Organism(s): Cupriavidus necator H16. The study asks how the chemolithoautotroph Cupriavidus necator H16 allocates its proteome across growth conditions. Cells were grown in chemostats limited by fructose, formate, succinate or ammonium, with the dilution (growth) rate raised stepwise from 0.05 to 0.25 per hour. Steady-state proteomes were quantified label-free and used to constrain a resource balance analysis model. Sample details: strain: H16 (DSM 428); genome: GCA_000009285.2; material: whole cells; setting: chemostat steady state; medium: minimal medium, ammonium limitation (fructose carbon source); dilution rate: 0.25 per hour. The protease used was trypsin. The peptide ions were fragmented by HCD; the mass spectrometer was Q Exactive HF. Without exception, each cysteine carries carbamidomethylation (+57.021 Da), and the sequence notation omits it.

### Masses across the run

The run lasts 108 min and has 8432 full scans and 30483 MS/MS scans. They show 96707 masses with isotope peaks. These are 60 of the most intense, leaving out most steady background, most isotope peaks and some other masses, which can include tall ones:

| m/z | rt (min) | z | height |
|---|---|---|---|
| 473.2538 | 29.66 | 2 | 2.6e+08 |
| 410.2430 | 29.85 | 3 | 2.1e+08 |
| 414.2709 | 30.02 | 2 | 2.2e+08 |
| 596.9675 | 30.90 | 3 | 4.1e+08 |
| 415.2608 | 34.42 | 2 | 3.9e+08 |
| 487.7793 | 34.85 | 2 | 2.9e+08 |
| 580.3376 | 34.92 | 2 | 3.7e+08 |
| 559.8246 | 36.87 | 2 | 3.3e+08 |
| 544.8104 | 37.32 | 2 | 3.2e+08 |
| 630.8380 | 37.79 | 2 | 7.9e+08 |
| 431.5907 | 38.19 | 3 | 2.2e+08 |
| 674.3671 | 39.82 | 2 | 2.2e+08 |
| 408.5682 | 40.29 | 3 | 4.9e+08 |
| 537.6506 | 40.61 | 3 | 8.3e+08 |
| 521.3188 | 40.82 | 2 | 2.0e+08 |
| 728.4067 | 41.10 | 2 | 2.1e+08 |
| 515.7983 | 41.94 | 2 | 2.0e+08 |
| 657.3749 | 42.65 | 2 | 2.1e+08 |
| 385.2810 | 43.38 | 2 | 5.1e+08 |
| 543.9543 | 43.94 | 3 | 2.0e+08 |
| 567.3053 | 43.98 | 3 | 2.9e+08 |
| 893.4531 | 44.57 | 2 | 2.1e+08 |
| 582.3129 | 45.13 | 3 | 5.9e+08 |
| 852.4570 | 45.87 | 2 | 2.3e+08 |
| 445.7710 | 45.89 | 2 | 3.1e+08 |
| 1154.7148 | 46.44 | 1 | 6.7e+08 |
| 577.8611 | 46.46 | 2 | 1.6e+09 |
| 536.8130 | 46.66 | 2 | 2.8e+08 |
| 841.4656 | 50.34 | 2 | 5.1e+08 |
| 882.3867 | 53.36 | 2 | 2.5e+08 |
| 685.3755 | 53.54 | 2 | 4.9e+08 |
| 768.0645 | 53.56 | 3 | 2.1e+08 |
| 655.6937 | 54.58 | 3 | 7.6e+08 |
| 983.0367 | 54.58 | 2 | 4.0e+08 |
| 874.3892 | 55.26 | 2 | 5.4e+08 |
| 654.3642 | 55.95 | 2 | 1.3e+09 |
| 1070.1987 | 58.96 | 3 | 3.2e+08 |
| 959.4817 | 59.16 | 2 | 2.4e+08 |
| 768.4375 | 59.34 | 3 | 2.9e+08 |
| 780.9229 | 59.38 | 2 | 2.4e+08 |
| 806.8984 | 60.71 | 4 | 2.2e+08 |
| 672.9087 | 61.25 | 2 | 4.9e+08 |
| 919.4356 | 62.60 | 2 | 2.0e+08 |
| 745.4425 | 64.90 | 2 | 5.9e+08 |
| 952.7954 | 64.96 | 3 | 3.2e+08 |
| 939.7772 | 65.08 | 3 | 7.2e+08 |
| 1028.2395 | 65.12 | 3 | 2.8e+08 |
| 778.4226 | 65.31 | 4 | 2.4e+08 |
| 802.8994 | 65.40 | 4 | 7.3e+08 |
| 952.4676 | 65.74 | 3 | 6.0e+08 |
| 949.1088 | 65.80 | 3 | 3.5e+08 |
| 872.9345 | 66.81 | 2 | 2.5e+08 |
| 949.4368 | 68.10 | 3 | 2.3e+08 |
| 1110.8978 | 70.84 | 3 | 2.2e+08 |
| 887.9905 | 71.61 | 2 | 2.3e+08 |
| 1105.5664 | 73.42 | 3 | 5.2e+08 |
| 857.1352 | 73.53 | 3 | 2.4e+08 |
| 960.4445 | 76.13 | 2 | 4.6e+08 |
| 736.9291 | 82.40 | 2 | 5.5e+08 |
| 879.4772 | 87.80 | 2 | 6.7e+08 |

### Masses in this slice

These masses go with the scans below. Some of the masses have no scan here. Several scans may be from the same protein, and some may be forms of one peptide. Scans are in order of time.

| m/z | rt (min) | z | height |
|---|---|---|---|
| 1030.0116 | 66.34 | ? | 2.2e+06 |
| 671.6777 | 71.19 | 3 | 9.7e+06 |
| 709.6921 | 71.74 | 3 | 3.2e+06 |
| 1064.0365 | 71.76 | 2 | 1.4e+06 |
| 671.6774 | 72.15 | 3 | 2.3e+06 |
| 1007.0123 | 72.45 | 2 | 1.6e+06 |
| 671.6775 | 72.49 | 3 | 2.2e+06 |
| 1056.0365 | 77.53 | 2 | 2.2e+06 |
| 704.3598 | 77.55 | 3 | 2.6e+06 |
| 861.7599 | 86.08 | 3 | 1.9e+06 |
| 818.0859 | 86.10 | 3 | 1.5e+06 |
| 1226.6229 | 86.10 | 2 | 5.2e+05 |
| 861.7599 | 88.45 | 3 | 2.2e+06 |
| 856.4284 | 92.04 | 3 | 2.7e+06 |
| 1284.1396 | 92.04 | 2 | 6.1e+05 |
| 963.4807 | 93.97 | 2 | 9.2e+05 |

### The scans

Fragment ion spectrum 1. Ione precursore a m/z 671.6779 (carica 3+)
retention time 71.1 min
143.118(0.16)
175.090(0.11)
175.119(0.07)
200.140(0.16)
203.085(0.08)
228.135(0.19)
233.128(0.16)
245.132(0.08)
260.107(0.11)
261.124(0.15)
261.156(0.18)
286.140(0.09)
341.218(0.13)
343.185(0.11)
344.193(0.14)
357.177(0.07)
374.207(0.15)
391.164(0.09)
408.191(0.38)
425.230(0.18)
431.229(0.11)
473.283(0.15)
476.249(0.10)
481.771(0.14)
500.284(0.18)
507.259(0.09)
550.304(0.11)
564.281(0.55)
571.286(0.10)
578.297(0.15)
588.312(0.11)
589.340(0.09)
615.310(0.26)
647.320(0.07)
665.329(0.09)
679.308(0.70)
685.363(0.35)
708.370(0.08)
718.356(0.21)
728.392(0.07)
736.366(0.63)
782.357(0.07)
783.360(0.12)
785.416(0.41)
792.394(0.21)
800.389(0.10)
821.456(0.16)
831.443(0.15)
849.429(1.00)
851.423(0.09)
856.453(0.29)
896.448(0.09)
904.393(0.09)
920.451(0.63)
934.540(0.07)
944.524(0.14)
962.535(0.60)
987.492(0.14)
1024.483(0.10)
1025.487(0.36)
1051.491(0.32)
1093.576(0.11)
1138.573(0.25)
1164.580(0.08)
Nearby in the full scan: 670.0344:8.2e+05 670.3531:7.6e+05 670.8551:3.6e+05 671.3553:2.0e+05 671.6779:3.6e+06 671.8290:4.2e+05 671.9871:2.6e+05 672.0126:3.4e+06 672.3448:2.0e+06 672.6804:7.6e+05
Interpreted peaks: y2 +NK 261.156 | y3 +M[+15.9949] 408.191 | y4 +V 507.259 | y5 +G 564.281 | y6 +D 679.308 | y7 +L 792.394 | y9 +AG 920.451 | y10 +M 1051.491 | y11 +L 1164.580 | b2 +PY 261.124 | b3 +L 374.207 | b4 +G 431.229 | b5 +F 578.297 | b6 +S 665.329 | b7 +A 736.366 | b9 +LL 962.535 | b10 +M 1093.576 | y3-CH4SO 344.193 | y3-NH3 391.164 | y5-CH4SO 500.284 | y6-CH4SO 615.310 | y7-CH4SO 728.392 | y8-CH4SO 785.416 | y9-CH4SO 856.453 | y10-CH4SO 987.492 | b6-H2O 647.320 | b8-H2O 831.443 | b9-H2O 944.524 | a2 233.128 | a5 550.304 | a7 708.370 | a9 934.540 | int. MA-CO 175.090 | int. MA 203.085 | int. LM 245.132 | int. MAG 260.107 | int. GLD 286.140 | int. AGLD 357.177
Likeliest peptide: PYLGFSALLMAGLDGVM[+15.9949]NK - almost certain, 99%

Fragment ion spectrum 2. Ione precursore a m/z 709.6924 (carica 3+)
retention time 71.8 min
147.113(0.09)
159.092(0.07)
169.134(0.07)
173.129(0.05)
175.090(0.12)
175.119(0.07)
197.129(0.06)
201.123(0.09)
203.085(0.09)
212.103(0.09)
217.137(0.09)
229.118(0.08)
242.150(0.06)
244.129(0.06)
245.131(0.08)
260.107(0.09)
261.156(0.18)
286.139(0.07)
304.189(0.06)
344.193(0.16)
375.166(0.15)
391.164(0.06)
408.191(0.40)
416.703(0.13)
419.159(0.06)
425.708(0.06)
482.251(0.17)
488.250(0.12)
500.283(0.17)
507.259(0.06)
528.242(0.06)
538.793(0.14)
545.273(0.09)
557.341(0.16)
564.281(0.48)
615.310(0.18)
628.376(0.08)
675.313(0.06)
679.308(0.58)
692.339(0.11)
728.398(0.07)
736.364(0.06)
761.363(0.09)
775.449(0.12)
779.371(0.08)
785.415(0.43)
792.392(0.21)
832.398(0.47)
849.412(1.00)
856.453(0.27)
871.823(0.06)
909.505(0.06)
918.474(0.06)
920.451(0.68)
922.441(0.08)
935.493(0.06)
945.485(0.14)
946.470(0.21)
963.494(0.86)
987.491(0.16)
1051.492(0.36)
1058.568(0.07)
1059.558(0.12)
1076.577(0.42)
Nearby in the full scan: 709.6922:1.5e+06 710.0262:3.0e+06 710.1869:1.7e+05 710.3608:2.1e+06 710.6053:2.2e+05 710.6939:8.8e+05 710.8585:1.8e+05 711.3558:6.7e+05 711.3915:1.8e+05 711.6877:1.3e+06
Compared with scan 1, this peptide measures about 114.04 Da heavier. The peaks in common include scan 1's y2, y3, y4, y5, y6, y7, y9 and y10. Shifted by that mass: scan 1's b2 to 375.166 (b3 here), b3 to 488.250 (b4 here), b4 to 545.273 (b5 here), b5 to 692.339 (b6 here), b6 to 779.371 (b7 here).
Interpreted peaks: y1 +K 147.113 | y2 +N 261.156 | y3 +M[+15.9949] 408.191 | y4 +V 507.259 | y5 +G 564.281 | y6 +D 679.308 | y7 +L 792.392 | y8 +G 849.412 | y9 +A 920.451 | y10 +M 1051.492 | b2 +NP 212.103 | b3 +Y 375.166 | b4 +L 488.250 | b5 +G 545.273 | b6 +F 692.339 | b7 +S 779.371 | b9 +AL 963.494 | b10 +L 1076.577 | y2-NH3 244.129 | y3-CH4SO 344.193 | y3-NH3 391.164 | y5-CH4SO 500.283 | y6-CH4SO 615.310 | y7-CH4SO 728.398 | y8-CH4SO 785.415 | y9-CH4SO 856.453 | y10-CH4SO 987.491 | b5-NH3 528.242 | b6-NH3 675.313 | b7-H2O 761.363 | b8-H2O 832.398 | b9-H2O 945.485 | b9-NH3 946.470 | b10-H2O 1058.568 | b10-NH3 1059.558 | a9 935.493 | int. MA-CO 175.090 | int. LD-CO 201.123 | int. MA 203.085 | int. LM-CO 217.137 | int. LD 229.118 | int. AGL 242.150 | int. LM 245.131 | int. MAG 260.107 | int. GLD 286.139 | int. DGVM[+15.9949] 419.159
Likeliest peptide: NPYLGFSALLMAGLDGVM[+15.9949]NK - almost certain, 99%

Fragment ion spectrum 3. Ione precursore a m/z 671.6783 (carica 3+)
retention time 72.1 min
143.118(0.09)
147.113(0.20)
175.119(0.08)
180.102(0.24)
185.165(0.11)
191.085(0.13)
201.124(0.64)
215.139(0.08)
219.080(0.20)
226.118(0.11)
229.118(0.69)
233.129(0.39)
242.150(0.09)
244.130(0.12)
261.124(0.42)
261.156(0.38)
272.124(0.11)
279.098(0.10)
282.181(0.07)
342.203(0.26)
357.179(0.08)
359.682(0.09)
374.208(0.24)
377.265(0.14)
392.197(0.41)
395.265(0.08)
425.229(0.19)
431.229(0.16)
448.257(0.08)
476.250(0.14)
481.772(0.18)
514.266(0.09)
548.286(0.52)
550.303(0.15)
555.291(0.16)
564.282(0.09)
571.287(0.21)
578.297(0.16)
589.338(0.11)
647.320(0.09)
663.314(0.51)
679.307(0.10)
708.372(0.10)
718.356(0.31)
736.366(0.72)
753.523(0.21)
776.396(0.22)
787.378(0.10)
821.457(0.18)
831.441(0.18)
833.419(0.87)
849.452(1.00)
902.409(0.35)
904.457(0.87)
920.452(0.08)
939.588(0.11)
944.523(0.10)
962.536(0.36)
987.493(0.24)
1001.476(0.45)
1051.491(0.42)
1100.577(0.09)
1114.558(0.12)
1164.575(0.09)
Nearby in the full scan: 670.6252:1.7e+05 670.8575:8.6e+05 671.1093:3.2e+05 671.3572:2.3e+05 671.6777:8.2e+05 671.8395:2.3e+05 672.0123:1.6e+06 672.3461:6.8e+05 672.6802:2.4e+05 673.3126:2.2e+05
Same precursor as scan 1. A modification may sit on another residue here, which would move the fragments between the two sites. The peaks in common include scan 1's b3, b4, b5, b7, b9, y2, y10 and y11.
Interpreted peaks: y1 +K 147.113 | y2 +N 261.156 | y3 +M 392.197 | y5 +GV 548.286 | y6 +D 663.314 | y7 +L 776.396 | y8 +G 833.419 | y9 +A 904.457 | y10 +M[+15.9949] 1051.491 | y11 +L 1164.575 | b2 +PY 261.124 | b3 +L 374.208 | b4 +G 431.229 | b5 +F 578.297 | b7 +SA 736.366 | b8 +L 849.452 | b9 +L 962.536 | y2-NH3 244.130 | y10-CH4SO 987.493 | y11-CH4SO 1100.577 | b6-H2O 647.320 | b8-H2O 831.441 | b9-H2O 944.523 | a2 233.129 | a5 550.303 | a7 708.372 | a8 821.457 | int. M[+15.9949]A-CO 191.085 | int. LD-CO 201.124 | int. M[+15.9949]A 219.080 | int. LD 229.118 | int. AGL 242.150 | int. DGV 272.124 | int. AGLD 357.179
Likeliest peptide: PYLGFSALLM[+15.9949]AGLDGVMNK - almost certain, 99%

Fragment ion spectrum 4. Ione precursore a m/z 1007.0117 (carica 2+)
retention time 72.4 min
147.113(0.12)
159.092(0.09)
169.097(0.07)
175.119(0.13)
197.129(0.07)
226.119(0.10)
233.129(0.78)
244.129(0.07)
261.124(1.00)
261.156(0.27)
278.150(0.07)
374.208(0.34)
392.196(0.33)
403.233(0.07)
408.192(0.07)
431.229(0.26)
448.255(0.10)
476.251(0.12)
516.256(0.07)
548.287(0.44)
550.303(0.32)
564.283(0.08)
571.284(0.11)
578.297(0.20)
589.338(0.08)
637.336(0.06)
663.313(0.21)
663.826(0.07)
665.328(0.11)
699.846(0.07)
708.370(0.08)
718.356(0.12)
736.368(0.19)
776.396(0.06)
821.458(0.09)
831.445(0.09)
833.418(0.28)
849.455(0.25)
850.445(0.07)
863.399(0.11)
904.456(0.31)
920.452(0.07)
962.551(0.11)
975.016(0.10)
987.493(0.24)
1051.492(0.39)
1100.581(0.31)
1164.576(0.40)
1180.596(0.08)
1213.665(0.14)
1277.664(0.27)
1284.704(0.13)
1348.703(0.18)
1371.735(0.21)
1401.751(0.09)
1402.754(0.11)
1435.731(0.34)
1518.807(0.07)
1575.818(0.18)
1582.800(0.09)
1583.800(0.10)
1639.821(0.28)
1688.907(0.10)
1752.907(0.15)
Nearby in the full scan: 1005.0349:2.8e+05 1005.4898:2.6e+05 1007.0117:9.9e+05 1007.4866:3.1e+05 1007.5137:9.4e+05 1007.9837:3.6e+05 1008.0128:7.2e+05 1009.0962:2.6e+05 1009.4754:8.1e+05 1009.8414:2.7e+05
Same neutral mass as scan 1, in a different charge state. A modification may sit on another residue here, which would move the fragments between the two sites. Shared peaks include that scan's b3, b4, b5, b6, b7, y2, y10 and y11.
Interpreted peaks: y1 +K 147.113 | y2 +N 261.156 | y3 +M 392.196 | y5 +GV 548.287 | y6 +D 663.313 | y7 +L 776.396 | y8 +G 833.418 | y9 +A 904.456 | y10 +M[+15.9949] 1051.492 | y11 +L 1164.576 | y12 +L 1277.664 | y13 +A 1348.703 | y14 +S 1435.731 | y15 +F 1582.800 | y16 +G 1639.821 | y17 +L 1752.907 | b2 +PY 261.124 | b3 +L 374.208 | b4 +G 431.229 | b5 +F 578.297 | b6 +S 665.328 | b7 +A 736.368 | b8 +L 849.455 | y2-NH3 244.129 | y10-CH4SO 987.493 | y11-CH4SO 1100.581 | y12-CH4SO 1213.665 | y13-CH4SO 1284.704 | y14-CH4SO 1371.735 | y15-CH4SO 1518.807 | y16-CH4SO 1575.818 | y17-CH4SO 1688.907 | b8-H2O 831.445 | b14-CH4SO 1401.751 | a2 233.129 | a4 403.233 | a5 550.303 | a6 637.336 | a7 708.370 | a8 821.458 | parent-CH4SO++ 975.016 | b14-CH4SO 13C 1402.754 | y15 13C 1583.800
Likeliest peptide: PYLGFSALLM[+15.9949]AGLDGVMNK - almost certain, 99%

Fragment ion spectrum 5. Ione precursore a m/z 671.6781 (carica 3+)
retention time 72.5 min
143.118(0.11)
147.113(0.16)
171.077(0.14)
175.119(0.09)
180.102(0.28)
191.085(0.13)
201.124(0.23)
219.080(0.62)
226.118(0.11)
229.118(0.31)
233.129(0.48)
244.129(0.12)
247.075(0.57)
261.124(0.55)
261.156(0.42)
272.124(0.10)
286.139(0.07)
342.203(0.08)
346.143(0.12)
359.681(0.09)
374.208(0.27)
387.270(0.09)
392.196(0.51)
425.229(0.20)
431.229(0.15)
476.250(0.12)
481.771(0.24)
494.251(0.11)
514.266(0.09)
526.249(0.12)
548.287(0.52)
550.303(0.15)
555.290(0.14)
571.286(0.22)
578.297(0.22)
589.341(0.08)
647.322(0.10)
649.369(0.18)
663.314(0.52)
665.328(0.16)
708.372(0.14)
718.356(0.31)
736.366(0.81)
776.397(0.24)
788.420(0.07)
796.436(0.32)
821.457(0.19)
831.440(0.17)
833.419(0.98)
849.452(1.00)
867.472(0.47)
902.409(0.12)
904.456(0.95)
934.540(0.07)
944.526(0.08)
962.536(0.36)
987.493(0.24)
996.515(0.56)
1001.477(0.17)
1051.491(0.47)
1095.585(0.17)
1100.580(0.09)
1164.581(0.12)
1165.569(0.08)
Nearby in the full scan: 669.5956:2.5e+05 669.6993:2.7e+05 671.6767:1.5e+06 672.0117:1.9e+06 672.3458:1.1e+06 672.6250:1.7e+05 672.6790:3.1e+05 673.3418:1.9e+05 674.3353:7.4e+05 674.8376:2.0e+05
Same precursor as scan 1. A modification may sit on another residue here, which would move the fragments between the two sites. Recurring here: scan 1's b4, b5, b6, b7, b9, y2, y10 and y11.
Interpreted peaks: y1 +K 147.113 | y2 +N 261.156 | y3 +M 392.196 | y5 +GV 548.287 | y6 +D 663.314 | y7 +L 776.397 | y8 +G 833.419 | y9 +A 904.456 | y10 +M[+15.9949] 1051.491 | y10++ 526.249 | y11 +L 1164.581 | b2 +PY 261.124 | b3 +L 374.208 | b4 +G 431.229 | b5 +F 578.297 | b6 +S 665.328 | b7 +A 736.366 | b8 +L 849.452 | b9 +L 962.536 | y2-NH3 244.129 | y10-CH4SO 987.493 | y10-CH4SO++ 494.251 | y11-CH4SO 1100.580 | b6-H2O 647.322 | b8-H2O 831.440 | b9-H2O 944.526 | a2 233.129 | a5 550.303 | a7 708.372 | a8 821.457 | a9 934.540 | int. M[+15.9949]A-CO 191.085 | int. LD-CO 201.124 | int. M[+15.9949]A 219.080 | int. LD 229.118 | int. DGV 272.124 | int. GLD 286.139
Likeliest peptide: PYLGFSALLM[+15.9949]AGLDGVMNK - almost certain, 99%

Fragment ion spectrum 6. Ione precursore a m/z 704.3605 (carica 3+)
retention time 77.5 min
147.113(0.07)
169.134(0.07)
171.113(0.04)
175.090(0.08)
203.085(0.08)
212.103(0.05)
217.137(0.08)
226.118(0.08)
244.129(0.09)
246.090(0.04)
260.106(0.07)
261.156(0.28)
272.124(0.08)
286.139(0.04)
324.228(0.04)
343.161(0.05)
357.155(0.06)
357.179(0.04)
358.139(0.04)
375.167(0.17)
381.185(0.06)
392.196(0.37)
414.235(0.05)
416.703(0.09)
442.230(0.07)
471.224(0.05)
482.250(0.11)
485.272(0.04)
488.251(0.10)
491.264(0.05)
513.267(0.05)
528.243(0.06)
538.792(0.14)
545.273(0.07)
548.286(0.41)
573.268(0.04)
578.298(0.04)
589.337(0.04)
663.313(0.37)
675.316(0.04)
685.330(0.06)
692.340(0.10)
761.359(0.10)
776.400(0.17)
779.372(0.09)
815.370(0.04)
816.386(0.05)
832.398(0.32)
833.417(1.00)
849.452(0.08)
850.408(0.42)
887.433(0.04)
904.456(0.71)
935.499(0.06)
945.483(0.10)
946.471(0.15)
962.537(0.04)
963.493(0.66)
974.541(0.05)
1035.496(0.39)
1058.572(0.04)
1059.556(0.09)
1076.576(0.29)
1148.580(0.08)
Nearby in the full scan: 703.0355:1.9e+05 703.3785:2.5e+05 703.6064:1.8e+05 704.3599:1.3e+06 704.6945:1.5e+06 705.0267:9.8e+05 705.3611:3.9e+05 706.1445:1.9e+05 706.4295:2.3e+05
Against scan 2, the neutral mass is about 16.00 Da lighter. Recurring here: scan 2's b4, b5, b6, b7, b9, b10, y1 and y2. Moved by the same mass: that scan's y3 to 392.196, y4 to 491.264, y5 to 548.286, y6 to 663.313, y7 to 776.400.
Interpreted peaks: y1 +K 147.113 | y2 +N 261.156 | y3 +M 392.196 | y4 +V 491.264 | y5 +G 548.286 | y6 +D 663.313 | y7 +L 776.400 | y8 +G 833.417 | y9 +A 904.456 | y10 +M 1035.496 | y11 +L 1148.580 | b2 +NP 212.103 | b3 +Y 375.167 | b4 +L 488.251 | b5 +G 545.273 | b6 +F 692.340 | b7 +S 779.372 | b8 +A 850.408 | b9 +L 963.493 | b10 +L 1076.576 | y2-NH3 244.129 | y8-NH3 816.386 | y9-NH3 887.433 | b3-H2O 357.155 | b3-NH3 358.139 | b4-NH3 471.224 | b5-NH3 528.243 | b6-NH3 675.316 | b7-H2O 761.359 | b8-H2O 832.398 | b9-H2O 945.483 | b9-NH3 946.471 | b10-H2O 1058.572 | b10-NH3 1059.556 | a9 935.499 | int. LG 171.113 | int. MA-CO 175.090 | int. MA 203.085 | int. MN 246.090 | int. MAG 260.106 | int. DGV 272.124 | int. GLD 286.139 | int. GLDG 343.161 | int. AGLD 357.179 | int. PYLGF 578.298
Likeliest peptide: NPYLGFSALLMAGLDGVMNK - almost certain, 99%

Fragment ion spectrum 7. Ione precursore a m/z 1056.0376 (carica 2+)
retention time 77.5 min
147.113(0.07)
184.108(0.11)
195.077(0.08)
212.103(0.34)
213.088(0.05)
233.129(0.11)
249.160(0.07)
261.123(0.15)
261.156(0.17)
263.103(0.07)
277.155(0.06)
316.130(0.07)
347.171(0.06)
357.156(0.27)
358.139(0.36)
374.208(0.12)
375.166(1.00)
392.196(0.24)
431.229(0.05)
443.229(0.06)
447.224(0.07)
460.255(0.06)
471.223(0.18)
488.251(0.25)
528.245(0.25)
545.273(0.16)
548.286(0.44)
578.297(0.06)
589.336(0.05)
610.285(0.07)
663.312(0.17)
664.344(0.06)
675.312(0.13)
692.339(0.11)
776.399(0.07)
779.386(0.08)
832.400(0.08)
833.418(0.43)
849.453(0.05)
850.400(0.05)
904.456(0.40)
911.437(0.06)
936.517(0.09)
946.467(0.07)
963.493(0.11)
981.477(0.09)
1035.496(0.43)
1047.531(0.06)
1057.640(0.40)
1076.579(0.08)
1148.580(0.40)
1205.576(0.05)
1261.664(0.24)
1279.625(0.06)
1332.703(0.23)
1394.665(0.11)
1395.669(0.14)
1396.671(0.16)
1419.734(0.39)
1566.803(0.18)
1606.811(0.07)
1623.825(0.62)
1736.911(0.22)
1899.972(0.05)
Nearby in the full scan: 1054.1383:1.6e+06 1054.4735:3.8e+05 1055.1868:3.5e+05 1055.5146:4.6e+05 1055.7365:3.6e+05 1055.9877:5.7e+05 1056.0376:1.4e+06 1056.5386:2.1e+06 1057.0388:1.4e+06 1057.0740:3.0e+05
Same neutral mass as scan 6, at another charge and at about the same time. Recurring here: scan 6's y3, y5, y6, y7, y8, y9, y10 and y11.
Interpreted peaks: y1 +K 147.113 | y2 +N 261.156 | y3 +M 392.196 | y5 +GV 548.286 | y6 +D 663.312 | y7 +L 776.399 | y8 +G 833.418 | y9 +A 904.456 | y10 +M 1035.496 | y11 +L 1148.580 | y12 +L 1261.664 | y13 +A 1332.703 | y14 +S 1419.734 | y15 +F 1566.803 | y16 +G 1623.825 | y17 +L 1736.911 | y18 +Y 1899.972 | b2 +NP 212.103 | b3 +Y 375.166 | b4 +L 488.251 | b5 +G 545.273 | b6 +F 692.339 | b9 +SAL 963.493 | b10 +L 1076.579 | y16-NH3 1606.811 | b2-NH3 195.077 | b3-H2O 357.156 | b3-NH3 358.139 | b4-NH3 471.223 | b5-NH3 528.245 | b6-NH3 675.312 | b8-H2O 832.400 | b9-NH3 946.467 | a2 184.108 | a3 347.171 | a4 460.255 | a6 664.344 | parent-NH3++ 1047.531 | int. PY-CO 233.129 | int. YL-CO 249.160 | int. PY 261.123 | int. YL 277.155 | int. PYL 374.208 | int. PYLG 431.229 | int. PYLGF 578.297
Likeliest peptide: NPYLGFSALLMAGLDGVMNK - almost certain, 99%

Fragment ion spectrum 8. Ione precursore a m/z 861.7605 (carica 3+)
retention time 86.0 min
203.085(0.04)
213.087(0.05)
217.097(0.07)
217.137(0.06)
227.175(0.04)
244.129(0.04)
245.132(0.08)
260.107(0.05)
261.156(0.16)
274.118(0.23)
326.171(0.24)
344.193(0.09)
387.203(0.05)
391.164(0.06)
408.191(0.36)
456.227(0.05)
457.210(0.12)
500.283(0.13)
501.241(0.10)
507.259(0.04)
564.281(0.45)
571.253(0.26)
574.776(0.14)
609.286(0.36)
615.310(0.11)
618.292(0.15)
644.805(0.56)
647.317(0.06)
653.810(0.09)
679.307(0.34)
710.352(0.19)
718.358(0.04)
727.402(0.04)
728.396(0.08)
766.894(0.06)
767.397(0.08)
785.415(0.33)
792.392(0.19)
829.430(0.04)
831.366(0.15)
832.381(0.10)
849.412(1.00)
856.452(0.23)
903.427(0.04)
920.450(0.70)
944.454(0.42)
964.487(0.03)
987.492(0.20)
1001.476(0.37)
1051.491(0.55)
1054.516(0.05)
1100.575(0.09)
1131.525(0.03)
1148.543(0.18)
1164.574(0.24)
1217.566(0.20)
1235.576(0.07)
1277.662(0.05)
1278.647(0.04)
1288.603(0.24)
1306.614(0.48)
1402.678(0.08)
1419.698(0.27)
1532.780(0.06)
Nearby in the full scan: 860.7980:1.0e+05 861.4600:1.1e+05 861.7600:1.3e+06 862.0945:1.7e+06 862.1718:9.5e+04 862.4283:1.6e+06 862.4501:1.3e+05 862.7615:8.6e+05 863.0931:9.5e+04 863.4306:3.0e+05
Relative to scan 2, this peptide measures about 456.20 Da heavier. Shared peaks include that scan's y3, y4, y5, y6, y7, y8, y9 and y10. Shifted by that mass: that scan's b3 to 831.366 (b7 here), b4 to 944.454 (b8 here), b5 to 1001.476 (b9 here), b6 to 1148.543 (b10 here), b7 to 1235.576 (b11 here).
Interpreted peaks: y2 +NK 261.156 | y3 +M[+15.9949] 408.191 | y4 +V 507.259 | y5 +G 564.281 | y6 +D 679.307 | y7 +L 792.392 | y8 +G 849.412 | y9 +A 920.450 | y10 +M 1051.491 | y11 +L 1164.574 | y12 +L 1277.662 | b2 +DP 213.087 | b3 +L 326.171 | b4 +M 457.210 | b5 +N 571.253 | b7 +PY 831.366 | b8 +L 944.454 | b9 +G 1001.476 | b10 +F 1148.543 | b11 +S 1235.576 | b12 +A 1306.614 | b13 +L 1419.698 | b14 +L 1532.780 | y2-NH3 244.129 | y3-CH4SO 344.193 | y3-NH3 391.164 | y5-CH4SO 500.283 | y6-CH4SO 615.310 | y7-CH4SO 728.396 | y8-CH4SO 785.415 | y8-NH3 832.381 | y9-CH4SO 856.452 | y9-NH3 903.427 | y10-CH4SO 987.492 | y11-CH4SO 1100.575 | b10-NH3 1131.525 | b11-H2O 1217.566 | b12-H2O 1288.603 | b13-NH3 1402.678 | int. MA 203.085 | int. LM-CO 217.137 | int. LL 227.175 | int. LM 245.132 | int. MAG 260.107 | int. PLMN 456.227
Likeliest peptide: DPLMNPYLGFSALLMAGLDGVM[+15.9949]NK - more likely than not, 75% or PDLMNPYLGFSALLMAGLDGVM[+15.9949]NK - less likely, 25%
These differ by one swap of neighbours.

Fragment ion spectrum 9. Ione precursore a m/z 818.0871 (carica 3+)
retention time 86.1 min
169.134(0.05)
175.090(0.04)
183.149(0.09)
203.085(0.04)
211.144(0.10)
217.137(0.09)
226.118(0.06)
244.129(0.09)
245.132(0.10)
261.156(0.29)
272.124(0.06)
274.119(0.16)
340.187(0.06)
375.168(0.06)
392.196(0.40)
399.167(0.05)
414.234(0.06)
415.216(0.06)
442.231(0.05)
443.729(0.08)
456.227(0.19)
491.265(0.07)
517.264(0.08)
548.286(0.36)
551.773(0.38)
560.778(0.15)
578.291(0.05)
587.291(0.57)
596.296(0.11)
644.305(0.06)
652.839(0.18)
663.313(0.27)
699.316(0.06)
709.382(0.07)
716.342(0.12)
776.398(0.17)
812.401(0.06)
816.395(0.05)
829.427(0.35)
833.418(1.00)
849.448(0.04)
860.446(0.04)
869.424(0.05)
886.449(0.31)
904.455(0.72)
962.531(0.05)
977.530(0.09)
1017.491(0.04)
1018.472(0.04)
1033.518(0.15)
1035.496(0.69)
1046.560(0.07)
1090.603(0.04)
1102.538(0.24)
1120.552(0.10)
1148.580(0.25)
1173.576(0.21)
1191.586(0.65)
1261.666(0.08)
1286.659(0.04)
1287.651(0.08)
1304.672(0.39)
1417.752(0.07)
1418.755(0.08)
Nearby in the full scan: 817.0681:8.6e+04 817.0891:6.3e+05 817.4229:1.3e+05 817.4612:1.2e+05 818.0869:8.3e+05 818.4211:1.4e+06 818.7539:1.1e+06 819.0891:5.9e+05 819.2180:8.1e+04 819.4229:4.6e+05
Against scan 7, the neutral mass is about 341.18 Da heavier. Recurring here: that scan's y5, y6, y7, y8, y9, y10, y11 and y12. Moved by the same mass: scan 7's b3 to 716.342 (b6 here), b4 to 829.427 (b7 here), b5 to 886.449 (b8 here), b6 to 1033.518 (b9 here), b9 to 1304.672 (b12 here).
Interpreted peaks: y2 +NK 261.156 | y3 +M 392.196 | y4 +V 491.265 | y5 +G 548.286 | y6 +D 663.313 | y7 +L 776.398 | y8 +G 833.418 | y9 +A 904.455 | y10 +M 1035.496 | y11 +L 1148.580 | y12 +L 1261.666 | b2 +PL 211.144 | b4 +MN 456.227 | b6 +PY 716.342 | b7 +L 829.427 | b8 +G 886.449 | b9 +F 1033.518 | b10 +S 1120.552 | b11 +A 1191.586 | b12 +L 1304.672 | b13 +L 1417.752 | y2-NH3 244.129 | y3-NH3 375.168 | y8-NH3 816.395 | y9-H2O++ 443.729 | y10-H2O 1017.491 | y10-NH3 1018.472 | y17-NH3++ 860.446 | b6-NH3 699.316 | b8-NH3 869.424 | b10-H2O 1102.538 | b11-H2O 1173.576 | b12-H2O 1286.659 | b12-NH3 1287.651 | a2 183.149 | int. MA-CO 175.090 | int. MA 203.085 | int. LM-CO 217.137 | int. LM 245.132 | int. DGV 272.124 | b13 13C 1418.755
Likeliest peptide: PLMNPYLGFSALLMAGLDGVMNK - almost certain, 99%

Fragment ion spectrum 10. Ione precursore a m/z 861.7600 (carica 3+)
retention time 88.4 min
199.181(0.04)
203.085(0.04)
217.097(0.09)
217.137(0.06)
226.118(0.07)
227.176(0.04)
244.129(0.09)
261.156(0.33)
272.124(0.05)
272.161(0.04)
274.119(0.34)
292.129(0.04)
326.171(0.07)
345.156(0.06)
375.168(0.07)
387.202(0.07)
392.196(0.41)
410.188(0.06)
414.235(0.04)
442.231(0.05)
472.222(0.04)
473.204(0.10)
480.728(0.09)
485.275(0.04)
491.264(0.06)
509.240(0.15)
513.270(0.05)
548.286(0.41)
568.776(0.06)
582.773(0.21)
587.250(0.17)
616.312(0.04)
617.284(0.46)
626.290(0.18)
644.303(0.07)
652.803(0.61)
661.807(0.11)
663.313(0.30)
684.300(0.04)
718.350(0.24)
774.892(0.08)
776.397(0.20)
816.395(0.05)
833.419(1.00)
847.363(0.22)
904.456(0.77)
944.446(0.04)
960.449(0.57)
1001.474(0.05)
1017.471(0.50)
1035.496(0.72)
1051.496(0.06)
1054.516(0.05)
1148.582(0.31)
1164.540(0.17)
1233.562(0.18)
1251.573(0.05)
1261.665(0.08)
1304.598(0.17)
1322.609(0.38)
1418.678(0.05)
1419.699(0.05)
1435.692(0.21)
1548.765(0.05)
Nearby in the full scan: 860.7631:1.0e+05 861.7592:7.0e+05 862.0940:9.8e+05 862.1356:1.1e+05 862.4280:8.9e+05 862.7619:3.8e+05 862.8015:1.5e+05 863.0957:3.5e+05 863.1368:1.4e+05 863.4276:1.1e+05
Interpreted peaks: y2 +NK 261.156 | y3 +M 392.196 | y4 +V 491.264 | y5 +G 548.286 | y6 +D 663.313 | y7 +L 776.397 | y8 +G 833.419 | y9 +A 904.456 | y10 +M 1035.496 | y11 +L 1148.582 | y12 +L 1261.665 | b3 +PDL 326.171 | b4 +M[+15.9949] 473.204 | b5 +N 587.250 | b6 +P 684.300 | b7 +Y 847.363 | b8 +L 960.449 | b9 +G 1017.471 | b10 +F 1164.540 | b11 +S 1251.573 | b12 +A 1322.609 | b13 +L 1435.692 | b14 +L 1548.765 | y2-NH3 244.129 | y3-NH3 375.168 | y8-NH3 816.395 | y15-H2O++ 774.892 | b11-H2O 1233.562 | b12-H2O 1304.598 | b13-NH3 1418.678 | int. LL-CO 199.181 | int. MA 203.085 | int. LL 227.176 | int. DGV 272.124 | int. SAL 272.161 | int. GFS-H2O 274.119 | int. GFS 292.129 | int. VMN 345.156 | int. LM[+15.9949]NP 472.222
Likeliest peptide: PDLM[+15.9949]NPYLGFSALLMAGLDGVMNK - about even, 45% or DPLM[+15.9949]NPYLGFSALLMAGLDGVMNK - less likely, 30%
These differ by one swap of neighbours.

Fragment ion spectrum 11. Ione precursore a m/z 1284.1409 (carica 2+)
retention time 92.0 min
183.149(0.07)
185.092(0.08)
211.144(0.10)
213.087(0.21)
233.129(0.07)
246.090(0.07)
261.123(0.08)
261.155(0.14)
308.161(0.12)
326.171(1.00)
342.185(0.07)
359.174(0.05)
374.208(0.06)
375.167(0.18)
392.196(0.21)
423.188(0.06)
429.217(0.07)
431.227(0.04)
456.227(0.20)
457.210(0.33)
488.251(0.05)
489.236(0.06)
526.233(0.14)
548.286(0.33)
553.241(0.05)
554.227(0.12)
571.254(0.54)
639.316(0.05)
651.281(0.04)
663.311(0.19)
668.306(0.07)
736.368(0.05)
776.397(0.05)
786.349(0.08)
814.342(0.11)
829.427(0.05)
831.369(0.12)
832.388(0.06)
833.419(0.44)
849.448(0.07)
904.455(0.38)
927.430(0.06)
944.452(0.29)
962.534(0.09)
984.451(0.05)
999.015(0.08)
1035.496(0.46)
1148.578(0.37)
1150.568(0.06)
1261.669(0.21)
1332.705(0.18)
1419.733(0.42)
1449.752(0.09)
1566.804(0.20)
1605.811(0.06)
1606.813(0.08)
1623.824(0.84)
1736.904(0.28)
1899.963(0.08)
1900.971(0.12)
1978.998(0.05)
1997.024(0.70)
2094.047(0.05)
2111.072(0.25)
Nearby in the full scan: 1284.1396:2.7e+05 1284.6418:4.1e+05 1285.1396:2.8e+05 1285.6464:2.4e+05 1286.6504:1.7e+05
Compared with scan 9, the neutral mass is about 115.03 Da heavier. The peaks in common include scan 9's y5, y6, y7, y8, y9, y10, y11 and y12. Shifted by that mass: scan 9's b2 to 326.171 (b3 here), b4 to 571.254 (b5 here), b6 to 831.369 (b7 here), b7 to 944.452 (b8 here).
Interpreted peaks: y2 +NK 261.155 | y3 +M 392.196 | y5 +GV 548.286 | y6 +D 663.311 | y7 +L 776.397 | y8 +G 833.419 | y9 +A 904.455 | y10 +M 1035.496 | y11 +L 1148.578 | y12 +L 1261.669 | y13 +A 1332.705 | y14 +S 1419.733 | y15 +F 1566.804 | y16 +G 1623.824 | y17 +L 1736.904 | y18 +Y 1899.963 | y19 +P 1997.024 | y19++ 999.015 | y20 +N 2111.072 | b2 +DP 213.087 | b3 +L 326.171 | b4 +M 457.210 | b5 +N 571.254 | b6 +P 668.306 | b7 +Y 831.369 | b8 +L 944.452 | y3-NH3 375.167 | y16-H2O 1605.811 | y19-H2O 1978.998 | y20-NH3 2094.047 | b3-H2O 308.161 | b5-H2O 553.241 | b5-NH3 554.227 | b6-NH3 651.281 | b7-NH3 814.342 | b8-NH3 927.430 | b9-NH3 984.451 | a2 185.092 | a4 429.217 | int. PL-CO 183.149 | int. PL 211.144 | int. PY-CO 233.129 | int. MN 246.090 | int. PY 261.123 | int. PLM 342.185 | int. LMN 359.174 | int. PYL 374.208 | int. PYLG 431.227 | int. PLMN 456.227 | int. NPYL 488.251 | y16-H2O 13C 1606.813 | y18 13C 1900.971
Likeliest peptide: DPLMNPYLGFSALLMAGLDGVMNK - almost certain, 99%

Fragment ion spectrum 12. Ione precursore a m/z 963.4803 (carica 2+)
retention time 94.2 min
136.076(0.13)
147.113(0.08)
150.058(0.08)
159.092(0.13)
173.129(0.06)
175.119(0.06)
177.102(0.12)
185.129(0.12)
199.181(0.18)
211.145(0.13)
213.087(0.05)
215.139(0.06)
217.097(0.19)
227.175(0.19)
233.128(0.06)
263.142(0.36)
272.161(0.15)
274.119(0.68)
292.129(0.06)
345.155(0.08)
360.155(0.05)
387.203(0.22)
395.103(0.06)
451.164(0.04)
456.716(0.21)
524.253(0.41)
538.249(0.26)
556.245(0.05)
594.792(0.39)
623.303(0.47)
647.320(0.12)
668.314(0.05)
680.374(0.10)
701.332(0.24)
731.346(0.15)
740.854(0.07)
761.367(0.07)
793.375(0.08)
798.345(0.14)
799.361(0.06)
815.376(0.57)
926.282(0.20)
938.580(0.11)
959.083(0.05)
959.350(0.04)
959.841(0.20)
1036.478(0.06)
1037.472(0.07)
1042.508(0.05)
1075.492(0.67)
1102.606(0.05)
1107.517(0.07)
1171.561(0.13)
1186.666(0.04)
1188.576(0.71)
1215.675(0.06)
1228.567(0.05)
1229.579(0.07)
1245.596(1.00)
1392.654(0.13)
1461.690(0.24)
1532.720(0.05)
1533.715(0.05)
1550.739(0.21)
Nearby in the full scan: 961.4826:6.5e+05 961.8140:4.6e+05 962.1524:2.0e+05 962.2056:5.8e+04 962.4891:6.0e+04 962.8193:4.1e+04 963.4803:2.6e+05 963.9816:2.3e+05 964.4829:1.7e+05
Interpreted peaks: y1 +M 150.058 | y2 +L 263.142 | b3 +FPD 360.155 | b6 +PLM 701.332 | b7 +N 815.376 | b9 +PY 1075.492 | b10 +L 1188.576 | b11 +G 1245.596 | b12 +F 1392.654 | b14 +SA 1550.739 | b7-NH3 798.345 | b11-NH3 1228.567 | b13-H2O 1461.690 | b14-H2O 1532.720 | b14-NH3 1533.715 | int. AL 185.129 | int. LL-CO 199.181 | int. PL 211.145 | int. PD 213.087 | int. LL 227.175 | int. SAL 272.161 | int. GFS-H2O 274.119 | int. GFS 292.129 | immonium Y 136.076 | b11-NH3 13C 1229.579
Likeliest peptide: FPDPLMNPYLGFSALLM - about even, 60% or PFDPLMNPYLGFSALLM - about even, 40%
These differ by one swap of neighbours.

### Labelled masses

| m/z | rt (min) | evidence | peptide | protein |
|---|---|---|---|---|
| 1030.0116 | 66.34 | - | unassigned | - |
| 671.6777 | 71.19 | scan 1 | PYLGFSALLMAGLDGVM[+15.9949]NK | glnA1 |
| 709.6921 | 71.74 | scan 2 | NPYLGFSALLMAGLDGVM[+15.9949]NK | glnA1 |
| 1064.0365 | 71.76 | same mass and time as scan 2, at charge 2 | NPYLGFSALLMAGLDGVM[+15.9949]NK | glnA1 |
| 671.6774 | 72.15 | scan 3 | PYLGFSALLM[+15.9949]AGLDGVMNK | glnA1 |
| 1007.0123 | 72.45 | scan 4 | PYLGFSALLM[+15.9949]AGLDGVMNK | glnA1 |
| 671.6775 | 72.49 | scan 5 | PYLGFSALLM[+15.9949]AGLDGVMNK | glnA1 |
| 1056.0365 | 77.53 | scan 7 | NPYLGFSALLMAGLDGVMNK | glnA1 |
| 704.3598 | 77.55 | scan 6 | NPYLGFSALLMAGLDGVMNK | glnA1 |
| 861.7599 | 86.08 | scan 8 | DPLMNPYLGFSALLMAGLDGVM[+15.9949]NK (uncertain) | glnA1, if the peptide is right |
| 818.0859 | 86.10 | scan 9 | PLMNPYLGFSALLMAGLDGVMNK | glnA1 |
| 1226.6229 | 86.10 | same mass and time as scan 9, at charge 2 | PLMNPYLGFSALLMAGLDGVMNK | glnA1 |
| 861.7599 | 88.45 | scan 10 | PDLM[+15.9949]NPYLGFSALLMAGLDGVMNK (only a guess) | - |
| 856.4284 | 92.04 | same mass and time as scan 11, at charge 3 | DPLMNPYLGFSALLMAGLDGVMNK | glnA1 |
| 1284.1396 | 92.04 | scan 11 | DPLMNPYLGFSALLMAGLDGVMNK | glnA1 |
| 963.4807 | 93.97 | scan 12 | FPDPLMNPYLGFSALLM (uncertain) | glnA1, if the peptide is right |

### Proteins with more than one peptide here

- Scans 1, 2, 3, 4, 5, 6, 7, 9 and 11: 4 peptides of Glutamine synthetase (glnA1, Q0K990). These scans cover residues 365-388 of its 471 residues. Scans 8 and 12 may belong here too.